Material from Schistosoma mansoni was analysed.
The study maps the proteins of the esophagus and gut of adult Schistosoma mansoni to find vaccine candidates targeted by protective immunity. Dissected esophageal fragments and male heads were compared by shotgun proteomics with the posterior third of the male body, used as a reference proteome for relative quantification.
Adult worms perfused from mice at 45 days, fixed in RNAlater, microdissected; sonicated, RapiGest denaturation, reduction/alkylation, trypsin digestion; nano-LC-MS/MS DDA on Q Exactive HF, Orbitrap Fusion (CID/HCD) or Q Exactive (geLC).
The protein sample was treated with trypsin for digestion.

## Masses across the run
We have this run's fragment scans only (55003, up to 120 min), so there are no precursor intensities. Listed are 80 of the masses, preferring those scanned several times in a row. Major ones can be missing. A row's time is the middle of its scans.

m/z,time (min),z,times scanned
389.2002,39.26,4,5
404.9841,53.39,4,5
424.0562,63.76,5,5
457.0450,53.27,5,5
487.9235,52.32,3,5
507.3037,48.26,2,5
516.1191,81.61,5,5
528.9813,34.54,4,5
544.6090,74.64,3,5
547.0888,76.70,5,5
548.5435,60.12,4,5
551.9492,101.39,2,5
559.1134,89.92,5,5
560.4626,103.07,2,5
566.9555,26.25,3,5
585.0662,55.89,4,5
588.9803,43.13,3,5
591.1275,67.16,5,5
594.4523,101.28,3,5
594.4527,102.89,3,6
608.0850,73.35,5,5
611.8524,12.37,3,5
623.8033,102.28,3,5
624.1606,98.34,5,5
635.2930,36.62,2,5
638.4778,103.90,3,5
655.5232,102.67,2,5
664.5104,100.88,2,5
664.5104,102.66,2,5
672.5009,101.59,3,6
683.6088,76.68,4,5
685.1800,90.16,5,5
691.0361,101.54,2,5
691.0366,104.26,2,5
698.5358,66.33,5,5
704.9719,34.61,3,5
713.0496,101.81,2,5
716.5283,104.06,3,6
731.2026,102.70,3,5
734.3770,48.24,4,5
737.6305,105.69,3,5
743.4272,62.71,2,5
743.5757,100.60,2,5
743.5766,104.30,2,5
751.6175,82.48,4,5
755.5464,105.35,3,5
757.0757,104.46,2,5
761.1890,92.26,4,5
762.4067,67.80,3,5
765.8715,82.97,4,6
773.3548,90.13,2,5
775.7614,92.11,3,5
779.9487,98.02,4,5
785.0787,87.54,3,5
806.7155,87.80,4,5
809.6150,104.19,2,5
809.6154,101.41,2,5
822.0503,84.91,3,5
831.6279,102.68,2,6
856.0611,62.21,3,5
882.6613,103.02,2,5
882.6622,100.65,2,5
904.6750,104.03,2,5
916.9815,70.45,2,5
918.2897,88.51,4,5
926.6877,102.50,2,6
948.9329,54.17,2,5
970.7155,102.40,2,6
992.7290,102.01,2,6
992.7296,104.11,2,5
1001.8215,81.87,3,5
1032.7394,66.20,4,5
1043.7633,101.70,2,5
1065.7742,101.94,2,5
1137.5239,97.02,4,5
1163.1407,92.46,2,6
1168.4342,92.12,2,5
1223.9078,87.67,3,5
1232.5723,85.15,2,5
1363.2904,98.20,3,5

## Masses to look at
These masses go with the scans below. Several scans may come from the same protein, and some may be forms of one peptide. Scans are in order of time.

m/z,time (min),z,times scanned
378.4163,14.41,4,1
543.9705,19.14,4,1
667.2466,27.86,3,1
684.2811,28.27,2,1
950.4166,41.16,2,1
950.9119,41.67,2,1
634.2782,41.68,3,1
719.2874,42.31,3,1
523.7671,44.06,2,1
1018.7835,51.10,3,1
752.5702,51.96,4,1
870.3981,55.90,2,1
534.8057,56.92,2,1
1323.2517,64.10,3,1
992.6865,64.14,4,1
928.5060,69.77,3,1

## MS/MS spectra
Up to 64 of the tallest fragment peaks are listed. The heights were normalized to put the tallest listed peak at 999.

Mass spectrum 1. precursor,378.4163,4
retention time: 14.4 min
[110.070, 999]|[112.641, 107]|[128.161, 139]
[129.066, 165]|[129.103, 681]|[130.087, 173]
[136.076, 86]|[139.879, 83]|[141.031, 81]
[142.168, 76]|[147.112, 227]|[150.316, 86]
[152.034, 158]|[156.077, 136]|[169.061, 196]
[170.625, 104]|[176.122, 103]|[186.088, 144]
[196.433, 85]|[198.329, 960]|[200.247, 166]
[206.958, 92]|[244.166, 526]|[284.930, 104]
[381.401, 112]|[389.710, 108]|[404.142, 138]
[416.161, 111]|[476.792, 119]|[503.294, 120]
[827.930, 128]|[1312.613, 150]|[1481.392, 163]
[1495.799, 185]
Fragment ions:
ion	m/z
y1	147.112
y2	244.166
b2	186.088
y1-H2O	129.103
y1-NH3	130.087
b2-NH3	169.061
immonium H	110.070
Peptide matches:
#1 GQPC(cam)RPC(cam)NC(cam)HPK	90%

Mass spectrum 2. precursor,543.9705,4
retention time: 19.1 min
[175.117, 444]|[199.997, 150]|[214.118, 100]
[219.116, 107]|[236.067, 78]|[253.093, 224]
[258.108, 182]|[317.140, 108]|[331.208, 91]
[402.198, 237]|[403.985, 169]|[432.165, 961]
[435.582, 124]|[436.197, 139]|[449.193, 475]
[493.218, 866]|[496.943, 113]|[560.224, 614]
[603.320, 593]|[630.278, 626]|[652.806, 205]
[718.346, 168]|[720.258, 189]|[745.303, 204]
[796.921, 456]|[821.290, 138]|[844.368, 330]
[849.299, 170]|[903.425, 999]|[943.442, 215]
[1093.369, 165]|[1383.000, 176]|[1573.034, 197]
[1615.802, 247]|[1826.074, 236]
Fragment ions:
ion	m/z
y1	175.117
y3	436.197
y4	493.218
y5	630.278
y6	745.303
y7	844.368
y8	943.442
b2	317.140
b3	432.165
b4	560.224
b5	720.258
b6	849.299
b8	1093.369
int DH	253.093
Peptide matches:
#1 RC(cam)DQC(cam)EEDHVVDHGTC(cam)R	99%

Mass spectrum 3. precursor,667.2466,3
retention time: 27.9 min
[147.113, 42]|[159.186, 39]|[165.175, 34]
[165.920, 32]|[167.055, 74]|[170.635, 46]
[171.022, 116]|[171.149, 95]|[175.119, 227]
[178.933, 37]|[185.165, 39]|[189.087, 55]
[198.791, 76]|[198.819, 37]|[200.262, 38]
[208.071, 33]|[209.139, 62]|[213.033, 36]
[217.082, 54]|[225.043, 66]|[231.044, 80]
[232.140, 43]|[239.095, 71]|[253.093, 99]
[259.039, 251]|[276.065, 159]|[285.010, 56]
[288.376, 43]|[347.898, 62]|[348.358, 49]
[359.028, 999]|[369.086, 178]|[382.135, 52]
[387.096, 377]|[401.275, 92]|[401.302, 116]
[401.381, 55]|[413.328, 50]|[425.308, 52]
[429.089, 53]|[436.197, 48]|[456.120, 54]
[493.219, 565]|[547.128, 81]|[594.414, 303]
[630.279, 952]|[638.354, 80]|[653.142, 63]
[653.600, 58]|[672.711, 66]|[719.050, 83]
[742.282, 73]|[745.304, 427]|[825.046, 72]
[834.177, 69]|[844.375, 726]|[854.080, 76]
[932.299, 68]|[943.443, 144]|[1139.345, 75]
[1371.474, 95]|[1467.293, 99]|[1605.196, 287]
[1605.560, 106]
Against scan 2, the neutral mass is about 173.13 Da lighter. The peaks in common include that scan's y1, y3, y4, y5, y6, y7 and y8. Moved by the same mass: that scan's b4 to 387.096 (b3 here), b5 to 547.128 (b4 here).
Fragment ions:
ion	m/z
y1	175.119
y3	436.197
y4	493.219
y5	630.279
y6	745.304
y7	844.375
y8	943.443
b2	259.039
b3	387.096
b4	547.128
b3-H2O	369.086
b9-NH3	1139.345
a2	231.044
int DH	253.093
int EDH	382.135
Peptide matches:
#1 C(pyrocam)DQC(cam)EEDHVVDHGTC(cam)R	75%
#2 another sequence or form	25%

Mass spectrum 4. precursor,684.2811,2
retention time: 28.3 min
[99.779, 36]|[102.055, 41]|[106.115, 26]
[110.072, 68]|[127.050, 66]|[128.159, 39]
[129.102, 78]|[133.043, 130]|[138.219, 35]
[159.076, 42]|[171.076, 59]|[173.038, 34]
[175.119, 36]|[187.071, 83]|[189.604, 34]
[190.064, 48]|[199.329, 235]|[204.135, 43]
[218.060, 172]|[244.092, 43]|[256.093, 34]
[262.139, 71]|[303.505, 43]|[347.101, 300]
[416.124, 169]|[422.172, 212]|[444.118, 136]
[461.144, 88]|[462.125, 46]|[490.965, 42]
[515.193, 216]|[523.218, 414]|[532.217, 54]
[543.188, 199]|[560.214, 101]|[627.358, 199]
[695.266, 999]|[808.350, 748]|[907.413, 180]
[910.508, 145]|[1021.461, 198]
Fragment ions:
ion	m/z
y2	262.139
y3	422.172
y4	523.218
y6	695.266
y7	808.350
y8	907.413
y9	1021.461
b2	218.060
b3	347.101
b4	461.144
b5	560.214
y1-H2O	129.102
b4-NH3	444.118
b5-NH3	543.188
a1	133.043
a2	190.064
a5	532.217
int GE-CO	159.076
int GE	187.071
int EN	244.092
immonium E	102.055
Peptide matches:
#1 C(cam)GENVIGDTC(cam)DK	99%

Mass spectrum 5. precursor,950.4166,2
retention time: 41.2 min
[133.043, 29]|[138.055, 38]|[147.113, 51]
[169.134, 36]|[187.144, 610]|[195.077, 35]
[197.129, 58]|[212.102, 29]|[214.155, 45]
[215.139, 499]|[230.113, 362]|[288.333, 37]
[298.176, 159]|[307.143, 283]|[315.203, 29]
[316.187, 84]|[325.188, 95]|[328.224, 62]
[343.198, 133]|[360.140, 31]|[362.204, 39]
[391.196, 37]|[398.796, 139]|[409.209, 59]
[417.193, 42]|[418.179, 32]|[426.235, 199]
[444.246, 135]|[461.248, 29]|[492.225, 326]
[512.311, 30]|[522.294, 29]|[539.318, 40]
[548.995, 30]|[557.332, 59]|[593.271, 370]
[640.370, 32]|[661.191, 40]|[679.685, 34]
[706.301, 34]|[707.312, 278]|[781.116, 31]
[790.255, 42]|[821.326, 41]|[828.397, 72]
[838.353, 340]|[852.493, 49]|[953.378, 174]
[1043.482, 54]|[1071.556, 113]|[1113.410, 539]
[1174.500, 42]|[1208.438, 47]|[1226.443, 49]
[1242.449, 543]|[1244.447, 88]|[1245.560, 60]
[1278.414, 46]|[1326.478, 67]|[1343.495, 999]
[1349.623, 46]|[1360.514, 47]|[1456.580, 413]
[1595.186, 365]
Fragment ions:
ion	m/z
y1	147.113
y2	307.143
y4	492.225
y5	593.271
y6	707.312
y7	838.353
y8	953.378
y9	1113.410
y10	1242.449
y11	1343.495
y12	1456.580
b2	215.139
b3	316.187
b4	444.246
b5	557.332
y3-H2O	417.193
y3-NH3	418.179
y7-NH3	821.326
y11-NH3	1326.478
b2-H2O	197.129
b3-H2O	298.176
b4-H2O	426.235
b5-H2O	539.318
b6-H2O	640.370
a2	187.144
int TQ-H2O	212.102
int TQ	230.113
int LTQ-H2O	325.188
int LTQ	343.198
immonium C(cam)	133.043
Peptide matches:
#1 TLTQLTEC(cam)DMNTGQC(cam)K	99%

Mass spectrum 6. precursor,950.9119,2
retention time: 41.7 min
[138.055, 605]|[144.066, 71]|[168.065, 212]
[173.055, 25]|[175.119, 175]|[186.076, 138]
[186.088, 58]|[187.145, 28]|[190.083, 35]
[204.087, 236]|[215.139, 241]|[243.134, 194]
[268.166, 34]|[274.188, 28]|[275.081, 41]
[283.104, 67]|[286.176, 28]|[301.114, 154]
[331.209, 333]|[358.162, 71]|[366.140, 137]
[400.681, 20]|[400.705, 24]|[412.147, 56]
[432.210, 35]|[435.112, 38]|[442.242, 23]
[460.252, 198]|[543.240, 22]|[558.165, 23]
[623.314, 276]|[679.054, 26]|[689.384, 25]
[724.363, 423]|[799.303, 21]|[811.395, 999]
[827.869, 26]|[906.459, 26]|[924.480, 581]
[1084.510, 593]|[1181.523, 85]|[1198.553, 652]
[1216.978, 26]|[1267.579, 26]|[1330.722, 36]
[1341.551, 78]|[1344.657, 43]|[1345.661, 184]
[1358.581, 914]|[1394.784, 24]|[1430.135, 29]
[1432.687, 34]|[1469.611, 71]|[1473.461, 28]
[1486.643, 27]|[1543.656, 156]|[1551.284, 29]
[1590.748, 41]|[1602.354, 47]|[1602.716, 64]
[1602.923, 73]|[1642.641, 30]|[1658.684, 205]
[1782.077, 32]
Fragment ions:
ion	m/z
y1	175.119
y2	274.188
y3	331.209
y4	460.252
y5	623.314
y6	724.363
y7	811.395
y8	924.480
y9	1084.510
y10	1198.553
y11	1358.581
y12	1486.643
y13	1543.656
y14	1658.684
b2	243.134
b3	358.162
b5	543.240
y4-H2O	442.242
y10-NH3	1181.523
y11-NH3	1341.551
y12-NH3	1469.611
b7-H2O	799.303
a2	215.139
int DG	173.055
int GQ	186.088
int C(cam)N	275.081
int DGQ	301.114
int C(cam)NC(cam)	435.112
Peptide matches:
#1 LEDGQC(cam)NC(cam)LSTYEGVR	99%

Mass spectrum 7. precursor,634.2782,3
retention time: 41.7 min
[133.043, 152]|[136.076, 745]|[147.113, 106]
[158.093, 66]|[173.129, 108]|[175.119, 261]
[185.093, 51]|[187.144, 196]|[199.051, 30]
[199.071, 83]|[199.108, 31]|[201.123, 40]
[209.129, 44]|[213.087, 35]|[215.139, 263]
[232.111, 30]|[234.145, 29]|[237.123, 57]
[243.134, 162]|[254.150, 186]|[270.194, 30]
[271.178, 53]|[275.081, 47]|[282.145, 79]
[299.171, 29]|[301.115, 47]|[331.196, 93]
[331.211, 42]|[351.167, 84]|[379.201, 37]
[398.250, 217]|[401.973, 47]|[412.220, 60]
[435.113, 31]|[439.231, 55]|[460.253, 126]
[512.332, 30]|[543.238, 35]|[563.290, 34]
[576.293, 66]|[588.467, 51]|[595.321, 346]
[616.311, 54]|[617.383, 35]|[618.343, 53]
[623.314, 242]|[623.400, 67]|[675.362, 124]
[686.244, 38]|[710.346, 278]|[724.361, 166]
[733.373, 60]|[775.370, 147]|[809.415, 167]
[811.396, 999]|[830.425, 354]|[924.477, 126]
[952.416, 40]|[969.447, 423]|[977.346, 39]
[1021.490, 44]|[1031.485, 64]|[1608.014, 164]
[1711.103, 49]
The same neutral mass as scan 6, in a different charge state and at about the same time. Shared peaks include scan 6's b5, y1, y3, y4, y5, y6, y7 and y8.
Fragment ions:
ion	m/z
y1	175.119
y3	331.211
y4	460.253
y5	623.314
y6	724.361
y7	811.396
y8	924.477
b2	243.134
b5	543.238
b8	977.346
y1-NH3	158.093
b6-NH3	686.244
a2	215.139
int LS-CO	173.129
int LS	201.123
int C(cam)N	275.081
int DGQ	301.115
int C(cam)NC(cam)	435.113
immonium C(cam)	133.043
immonium Y	136.076
Peptide matches:
#1 LEDGQC(cam)NC(cam)LSTYEGVR	99%

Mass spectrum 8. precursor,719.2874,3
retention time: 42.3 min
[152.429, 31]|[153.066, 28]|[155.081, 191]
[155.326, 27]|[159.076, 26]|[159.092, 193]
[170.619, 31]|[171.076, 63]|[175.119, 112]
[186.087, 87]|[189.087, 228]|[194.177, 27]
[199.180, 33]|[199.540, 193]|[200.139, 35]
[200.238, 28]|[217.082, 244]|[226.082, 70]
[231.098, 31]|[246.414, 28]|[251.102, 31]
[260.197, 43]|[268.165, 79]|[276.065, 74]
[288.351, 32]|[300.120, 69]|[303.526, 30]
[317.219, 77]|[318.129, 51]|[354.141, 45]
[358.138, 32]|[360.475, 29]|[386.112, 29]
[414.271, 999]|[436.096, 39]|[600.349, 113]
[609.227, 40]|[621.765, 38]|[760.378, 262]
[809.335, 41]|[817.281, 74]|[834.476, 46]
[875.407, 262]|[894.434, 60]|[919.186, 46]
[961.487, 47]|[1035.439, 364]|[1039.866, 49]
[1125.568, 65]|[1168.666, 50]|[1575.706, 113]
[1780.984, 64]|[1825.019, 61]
Fragment ions:
ion	m/z
y2	260.197
y3	317.219
y4	414.271
y5	600.349
y6	760.378
y7	875.407
y8	1035.439
b2	217.082
b3	318.129
b3-H2O	300.120
b7-H2O	817.281
a2	189.087
int PG	155.081
int TG	159.076
int GQ	186.087
int ET	231.098
int PGI	268.165
int C(cam)D	276.065
int NQD	358.138
int C(cam)DC(cam)	436.096
immonium W	159.092
Peptide matches:
#1 SETC(cam)NQDTGQC(cam)DC(cam)WPGIK	99%

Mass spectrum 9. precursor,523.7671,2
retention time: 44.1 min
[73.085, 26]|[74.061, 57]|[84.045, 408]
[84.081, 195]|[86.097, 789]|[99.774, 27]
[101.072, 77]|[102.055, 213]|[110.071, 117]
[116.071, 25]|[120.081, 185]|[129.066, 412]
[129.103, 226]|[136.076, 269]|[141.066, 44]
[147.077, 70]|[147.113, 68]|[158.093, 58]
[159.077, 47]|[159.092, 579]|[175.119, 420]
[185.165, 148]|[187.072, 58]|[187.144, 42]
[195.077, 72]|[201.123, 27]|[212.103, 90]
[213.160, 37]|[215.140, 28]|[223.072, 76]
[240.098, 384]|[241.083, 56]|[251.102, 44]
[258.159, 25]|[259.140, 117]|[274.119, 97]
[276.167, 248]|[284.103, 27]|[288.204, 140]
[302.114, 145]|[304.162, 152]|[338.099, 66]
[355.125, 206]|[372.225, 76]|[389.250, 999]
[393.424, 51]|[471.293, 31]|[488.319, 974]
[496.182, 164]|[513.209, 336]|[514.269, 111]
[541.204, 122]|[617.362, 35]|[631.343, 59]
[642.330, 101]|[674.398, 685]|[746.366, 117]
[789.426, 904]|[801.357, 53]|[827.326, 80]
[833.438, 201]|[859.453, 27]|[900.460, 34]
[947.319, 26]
Fragment ions:
ion	m/z
y1	175.119
y2	276.167
y3	389.250
y4	488.319
y5	674.398
y6	789.426
y1-NH3	158.093
y2-H2O	258.159
y2-NH3	259.140
y3-NH3	372.225
y4-NH3	471.293
y7-NH3	900.460
b2-H2O	240.098
b2-NH3	241.083
b3-H2O	355.125
b4-H2O	541.204
a1	102.055
int VL-CO	185.165
int LT-CO	187.144
int VL	213.160
int LT	215.140
int DW-CO	274.119
int DW	302.114
int DWVL	514.269
immonium T	74.061
immonium E-H2O	84.045
immonium L/I	86.097
immonium Q	101.072
immonium W	159.092
Peptide matches:
#1 EQDWVLTR	99%

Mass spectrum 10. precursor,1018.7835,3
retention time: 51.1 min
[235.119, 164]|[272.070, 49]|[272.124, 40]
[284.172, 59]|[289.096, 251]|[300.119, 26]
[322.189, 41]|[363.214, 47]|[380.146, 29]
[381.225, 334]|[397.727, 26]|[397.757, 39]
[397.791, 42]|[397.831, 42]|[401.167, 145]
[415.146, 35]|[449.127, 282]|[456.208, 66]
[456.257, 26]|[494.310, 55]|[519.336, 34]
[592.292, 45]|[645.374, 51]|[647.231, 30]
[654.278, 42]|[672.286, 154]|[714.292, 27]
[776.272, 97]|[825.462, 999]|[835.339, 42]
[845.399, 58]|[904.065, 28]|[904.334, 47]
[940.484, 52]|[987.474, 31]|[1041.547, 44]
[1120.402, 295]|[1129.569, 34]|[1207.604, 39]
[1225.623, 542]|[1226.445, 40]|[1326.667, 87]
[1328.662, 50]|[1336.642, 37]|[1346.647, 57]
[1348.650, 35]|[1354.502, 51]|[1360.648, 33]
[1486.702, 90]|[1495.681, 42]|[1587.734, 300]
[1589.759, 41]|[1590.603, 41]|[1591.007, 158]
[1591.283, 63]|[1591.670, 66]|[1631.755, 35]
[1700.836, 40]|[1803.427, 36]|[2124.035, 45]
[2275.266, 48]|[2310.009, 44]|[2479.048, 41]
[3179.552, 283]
Fragment ions:
ion	m/z
y2	284.172
y3	381.225
y4	494.310
y7	825.462
y8	940.484
y9	1041.547
y11	1225.623
y12	1326.667
y13	1486.702
y14	1587.734
y15	1700.836
b2	289.096
b3	449.127
b5	647.231
b6	776.272
b7	904.334
b9	1120.402
b11	1354.502
y3-H2O	363.214
y11-H2O	1207.604
b2-NH3	272.070
int PH	235.119
int DPS	300.119
int TDY	380.146
int PSTD	401.167
int PTEQ	456.208
int PTEQTD	672.286
Peptide matches:
#1 C(cam)QC(cam)PTEQTDYAITC(cam)TPSTDPSFLPHK	99%

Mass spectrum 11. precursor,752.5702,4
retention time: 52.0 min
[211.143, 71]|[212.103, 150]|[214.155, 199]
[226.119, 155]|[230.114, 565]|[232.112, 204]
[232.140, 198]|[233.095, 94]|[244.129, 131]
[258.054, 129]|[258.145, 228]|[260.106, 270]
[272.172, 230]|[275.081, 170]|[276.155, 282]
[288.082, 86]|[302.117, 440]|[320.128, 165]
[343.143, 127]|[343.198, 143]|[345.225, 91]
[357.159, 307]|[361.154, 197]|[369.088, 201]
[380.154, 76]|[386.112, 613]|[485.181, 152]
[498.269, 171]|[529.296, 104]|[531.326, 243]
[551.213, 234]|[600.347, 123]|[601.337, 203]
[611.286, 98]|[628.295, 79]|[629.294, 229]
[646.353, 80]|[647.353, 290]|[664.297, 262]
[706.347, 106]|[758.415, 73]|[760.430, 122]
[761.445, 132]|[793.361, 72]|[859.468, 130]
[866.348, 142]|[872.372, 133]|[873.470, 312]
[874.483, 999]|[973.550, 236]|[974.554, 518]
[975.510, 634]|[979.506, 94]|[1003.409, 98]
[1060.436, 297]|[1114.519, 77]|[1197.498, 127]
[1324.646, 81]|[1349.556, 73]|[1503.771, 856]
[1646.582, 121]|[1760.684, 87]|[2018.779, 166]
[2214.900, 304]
Fragment ions:
ion	m/z
y2	276.155
y4	551.213
y5	664.297
y7	866.348
y8	1003.409
y9	1060.436
y10	1197.498
y13	1646.582
y16	2018.779
y18	2214.900
b3	320.128
b7	793.361
y2-H2O	258.145
b3-H2O	302.117
int MTQ-H2O	343.143
int TQL	343.198
int PVC(cam)	357.159
int MTQ	361.154
Peptide matches:
#1 STMMTQLPVC(cam)VLC(cam)EC(cam)HGHSDIC(cam)DEK	90%

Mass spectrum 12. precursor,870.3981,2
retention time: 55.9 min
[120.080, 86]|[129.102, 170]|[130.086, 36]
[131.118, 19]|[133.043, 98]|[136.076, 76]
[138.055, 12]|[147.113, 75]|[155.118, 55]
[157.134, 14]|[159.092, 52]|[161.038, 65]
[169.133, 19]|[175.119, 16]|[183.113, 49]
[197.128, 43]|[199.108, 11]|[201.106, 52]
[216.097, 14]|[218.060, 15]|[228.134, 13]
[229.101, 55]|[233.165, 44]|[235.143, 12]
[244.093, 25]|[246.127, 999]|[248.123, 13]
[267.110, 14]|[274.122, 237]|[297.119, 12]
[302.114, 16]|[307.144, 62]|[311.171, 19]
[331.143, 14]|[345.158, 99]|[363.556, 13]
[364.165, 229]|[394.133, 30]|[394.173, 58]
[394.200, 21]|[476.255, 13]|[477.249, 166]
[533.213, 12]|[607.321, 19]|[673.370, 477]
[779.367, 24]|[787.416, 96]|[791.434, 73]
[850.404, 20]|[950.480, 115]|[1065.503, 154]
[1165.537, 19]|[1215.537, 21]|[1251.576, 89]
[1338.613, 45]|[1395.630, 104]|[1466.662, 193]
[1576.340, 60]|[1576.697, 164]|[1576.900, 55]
Fragment ions:
ion	m/z
y1	147.113
y2	307.144
y3	364.165
y4	477.249
y6	673.370
y7	787.416
y8	950.480
y9	1065.503
y10	1251.576
y11	1338.613
y12	1395.630
y13	1466.662
b2	274.122
b3	345.158
y1-H2O	129.102
y1-NH3	130.086
a1	133.043
a2	246.127
int PV-CO	169.133
int PV	197.128
int AGS	216.097
int GC(cam)	218.060
int WD	302.114
int NPV	311.171
int IGC(cam)	331.143
immonium Y	136.076
immonium W	159.092
Peptide matches:
#1 C(cam)IAGSWDYNPVIGC(cam)K	99%

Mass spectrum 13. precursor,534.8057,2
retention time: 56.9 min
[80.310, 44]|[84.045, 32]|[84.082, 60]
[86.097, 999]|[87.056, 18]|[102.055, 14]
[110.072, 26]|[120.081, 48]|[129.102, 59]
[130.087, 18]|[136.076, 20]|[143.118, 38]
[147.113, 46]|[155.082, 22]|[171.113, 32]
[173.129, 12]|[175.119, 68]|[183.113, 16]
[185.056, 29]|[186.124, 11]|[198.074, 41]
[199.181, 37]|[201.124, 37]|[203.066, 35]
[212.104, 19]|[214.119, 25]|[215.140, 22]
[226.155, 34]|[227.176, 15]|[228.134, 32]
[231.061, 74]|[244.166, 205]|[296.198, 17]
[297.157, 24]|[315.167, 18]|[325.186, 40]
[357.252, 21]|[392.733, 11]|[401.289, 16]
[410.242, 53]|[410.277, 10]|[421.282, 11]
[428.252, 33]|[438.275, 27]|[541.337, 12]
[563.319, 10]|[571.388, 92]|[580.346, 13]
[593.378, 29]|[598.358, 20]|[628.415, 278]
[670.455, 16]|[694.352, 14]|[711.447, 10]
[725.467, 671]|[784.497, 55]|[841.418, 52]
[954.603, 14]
Fragment ions:
ion	m/z
y1	175.119
y3	401.289
y5	571.388
y6	628.415
y7	725.467
b2	231.061
a2	203.066
int GL-CO	143.118
int PG	155.082
int GL	171.113
int LI-CO	199.181
int PGG	212.104
int LI	227.176
int GGL	228.134
int LPGG	325.186
int PGGLI	438.275
immonium L/I	86.097
Peptide matches:
#1 DDLPGGLIIR	99%

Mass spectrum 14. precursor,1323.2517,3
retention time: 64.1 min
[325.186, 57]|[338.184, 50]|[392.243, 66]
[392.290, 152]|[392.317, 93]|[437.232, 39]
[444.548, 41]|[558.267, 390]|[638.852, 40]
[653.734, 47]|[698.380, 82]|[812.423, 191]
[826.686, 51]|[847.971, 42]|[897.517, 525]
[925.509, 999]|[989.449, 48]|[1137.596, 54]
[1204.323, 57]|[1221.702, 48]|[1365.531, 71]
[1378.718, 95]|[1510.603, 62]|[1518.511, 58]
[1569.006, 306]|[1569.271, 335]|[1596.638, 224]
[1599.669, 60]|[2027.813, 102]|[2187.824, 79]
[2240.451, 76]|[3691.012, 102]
Fragment ions:
ion	m/z
y2	338.184
y4	558.267
y8	989.449
y11	1365.531
y14	1596.638
y18	2027.813
y19	2187.824
b6	698.380
b8	812.423
b9	925.509
b13	1378.718
a9	897.517
int IPN	325.186
Peptide matches:
#1 AIRDEIGGIPNIEEC(cam)IC(cam)PNGYSGSSC(cam)ESC(cam)AIGYYR	90%

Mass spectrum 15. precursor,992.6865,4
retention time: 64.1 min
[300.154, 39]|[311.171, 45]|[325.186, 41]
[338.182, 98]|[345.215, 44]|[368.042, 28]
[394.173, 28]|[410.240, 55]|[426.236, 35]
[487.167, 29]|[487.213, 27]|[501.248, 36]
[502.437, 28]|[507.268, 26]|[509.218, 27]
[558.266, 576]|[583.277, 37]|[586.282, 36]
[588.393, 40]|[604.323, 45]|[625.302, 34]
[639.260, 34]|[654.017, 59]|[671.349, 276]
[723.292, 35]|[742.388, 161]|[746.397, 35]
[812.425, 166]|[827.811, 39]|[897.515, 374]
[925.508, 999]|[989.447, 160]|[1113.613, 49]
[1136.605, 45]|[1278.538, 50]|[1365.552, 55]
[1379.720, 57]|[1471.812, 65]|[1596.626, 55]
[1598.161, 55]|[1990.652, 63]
Same neutral mass as scan 14, in a different charge state and at about the same time. Recurring here: that scan's b8, b9, y2, y4, y8, y11 and y14.
Fragment ions:
ion	m/z
y2	338.182
y3	501.248
y4	558.266
y5	671.349
y6	742.388
y8	989.447
y11	1365.552
y14	1596.626
b8	812.425
b9	925.508
b11	1136.605
y28-H2O++	1598.161
a9	897.515
int EIG	300.154
int IPN	325.186
Peptide matches:
#1 AIRDEIGGIPNIEEC(cam)IC(cam)PNGYSGSSC(cam)ESC(cam)AIGYYR	90%

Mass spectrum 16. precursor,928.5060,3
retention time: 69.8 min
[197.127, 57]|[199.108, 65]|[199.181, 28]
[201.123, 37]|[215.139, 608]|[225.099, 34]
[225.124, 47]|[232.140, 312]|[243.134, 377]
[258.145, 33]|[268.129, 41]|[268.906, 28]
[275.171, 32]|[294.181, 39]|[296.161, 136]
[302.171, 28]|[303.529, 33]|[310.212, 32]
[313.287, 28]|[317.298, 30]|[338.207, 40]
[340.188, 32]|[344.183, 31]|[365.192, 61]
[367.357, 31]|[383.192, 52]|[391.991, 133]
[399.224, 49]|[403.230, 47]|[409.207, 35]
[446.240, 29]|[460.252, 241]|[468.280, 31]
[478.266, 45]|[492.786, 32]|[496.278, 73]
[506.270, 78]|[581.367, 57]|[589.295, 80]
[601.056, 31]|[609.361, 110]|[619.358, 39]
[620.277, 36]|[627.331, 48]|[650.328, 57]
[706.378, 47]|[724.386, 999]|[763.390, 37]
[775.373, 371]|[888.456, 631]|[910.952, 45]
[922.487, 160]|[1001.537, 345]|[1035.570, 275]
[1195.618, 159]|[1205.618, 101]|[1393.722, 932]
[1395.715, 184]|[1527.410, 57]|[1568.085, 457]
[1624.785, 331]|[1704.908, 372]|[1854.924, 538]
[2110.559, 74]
Fragment ions:
ion	m/z
y2	275.171
y4	403.230
y5	460.252
y6	589.295
y7	775.373
y8	888.456
y9	1001.537
y11	1195.618
y13	1393.722
y16	1704.908
b2	243.134
y2-NH3	258.145
b2-H2O	225.124
b3-H2O	338.207
a2	215.139
int PT	199.108
int SI	201.123
int PPT	296.161
int TSI	302.171
int PPTS	383.192
int PTSI	399.224
int PPTSI	496.278
int PTGHI	506.270
int PPTSII	609.361
int PTGHII	619.358
int PTSIID	627.331
Peptide matches:
#1 EILPPTSIIDPTLPTGHIIWEGGAQK	90%

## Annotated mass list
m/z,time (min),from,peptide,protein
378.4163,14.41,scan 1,GQPC(cam)RPC(cam)NC(cam)HPK,Laminin subunit alpha-1 (A0A5K4FDV5)
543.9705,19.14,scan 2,RC(cam)DQC(cam)EEDHVVDHGTC(cam)R,Laminin subunit alpha-1 (A0A5K4FDV5)
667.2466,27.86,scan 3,C(pyrocam)DQC(cam)EEDHVVDHGTC(cam)R (uncertain),"Laminin subunit alpha-1 (A0A5K4FDV5), if the peptide is right"
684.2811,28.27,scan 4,C(cam)GENVIGDTC(cam)DK,Laminin subunit alpha-1 (A0A5K4FDV5)
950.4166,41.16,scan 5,TLTQLTEC(cam)DMNTGQC(cam)K,Laminin subunit alpha-1 (A0A5K4FDV5)
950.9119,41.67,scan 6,LEDGQC(cam)NC(cam)LSTYEGVR,Laminin subunit alpha-1 (A0A5K4FDV5)
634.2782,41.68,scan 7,LEDGQC(cam)NC(cam)LSTYEGVR,Laminin subunit alpha-1 (A0A5K4FDV5)
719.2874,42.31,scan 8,SETC(cam)NQDTGQC(cam)DC(cam)WPGIK,Laminin subunit alpha-1 (A0A5K4FDV5)
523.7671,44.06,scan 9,EQDWVLTR,Laminin subunit alpha-1 (A0A5K4FDV5)
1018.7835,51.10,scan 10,C(cam)QC(cam)PTEQTDYAITC(cam)TPSTDPSFLPHK,Laminin subunit alpha-1 (A0A5K4FDV5)
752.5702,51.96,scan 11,STMMTQLPVC(cam)VLC(cam)EC(cam)HGHSDIC(cam)DEK,Laminin subunit alpha-1 (A0A5K4FDV5)
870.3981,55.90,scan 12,C(cam)IAGSWDYNPVIGC(cam)K,Laminin subunit alpha-1 (A0A5K4FDV5)
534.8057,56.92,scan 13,DDLPGGLIIR,Laminin subunit alpha-1 (A0A5K4FDV5)
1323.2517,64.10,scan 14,AIRDEIGGIPNIEEC(cam)IC(cam)PNGYSGSSC(cam)ESC(cam)AIGYYR,Laminin subunit alpha-1 (A0A5K4FDV5)
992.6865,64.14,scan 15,AIRDEIGGIPNIEEC(cam)IC(cam)PNGYSGSSC(cam)ESC(cam)AIGYYR,Laminin subunit alpha-1 (A0A5K4FDV5)
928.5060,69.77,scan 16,EILPPTSIIDPTLPTGHIIWEGGAQK,Laminin subunit alpha-1 (A0A5K4FDV5)

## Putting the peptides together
- Scans 1, 2, 4, 5, 6, 7, 8, 9, 10, 11, 12, 13, 14, 15 and 16: 13 peptides of Laminin subunit alpha-1 (A0A5K4FDV5). These scans cover residues 818-852, 878-902, 1042-1053, 1062-1077, 1167-1178, 1206-1221, 1279-1293, 1529-1538, 1579-1586, 1682-1707, 1756-1781, 1822-1839 and 1842-1858 of its 3681 residues. Scan 3 may belong here too.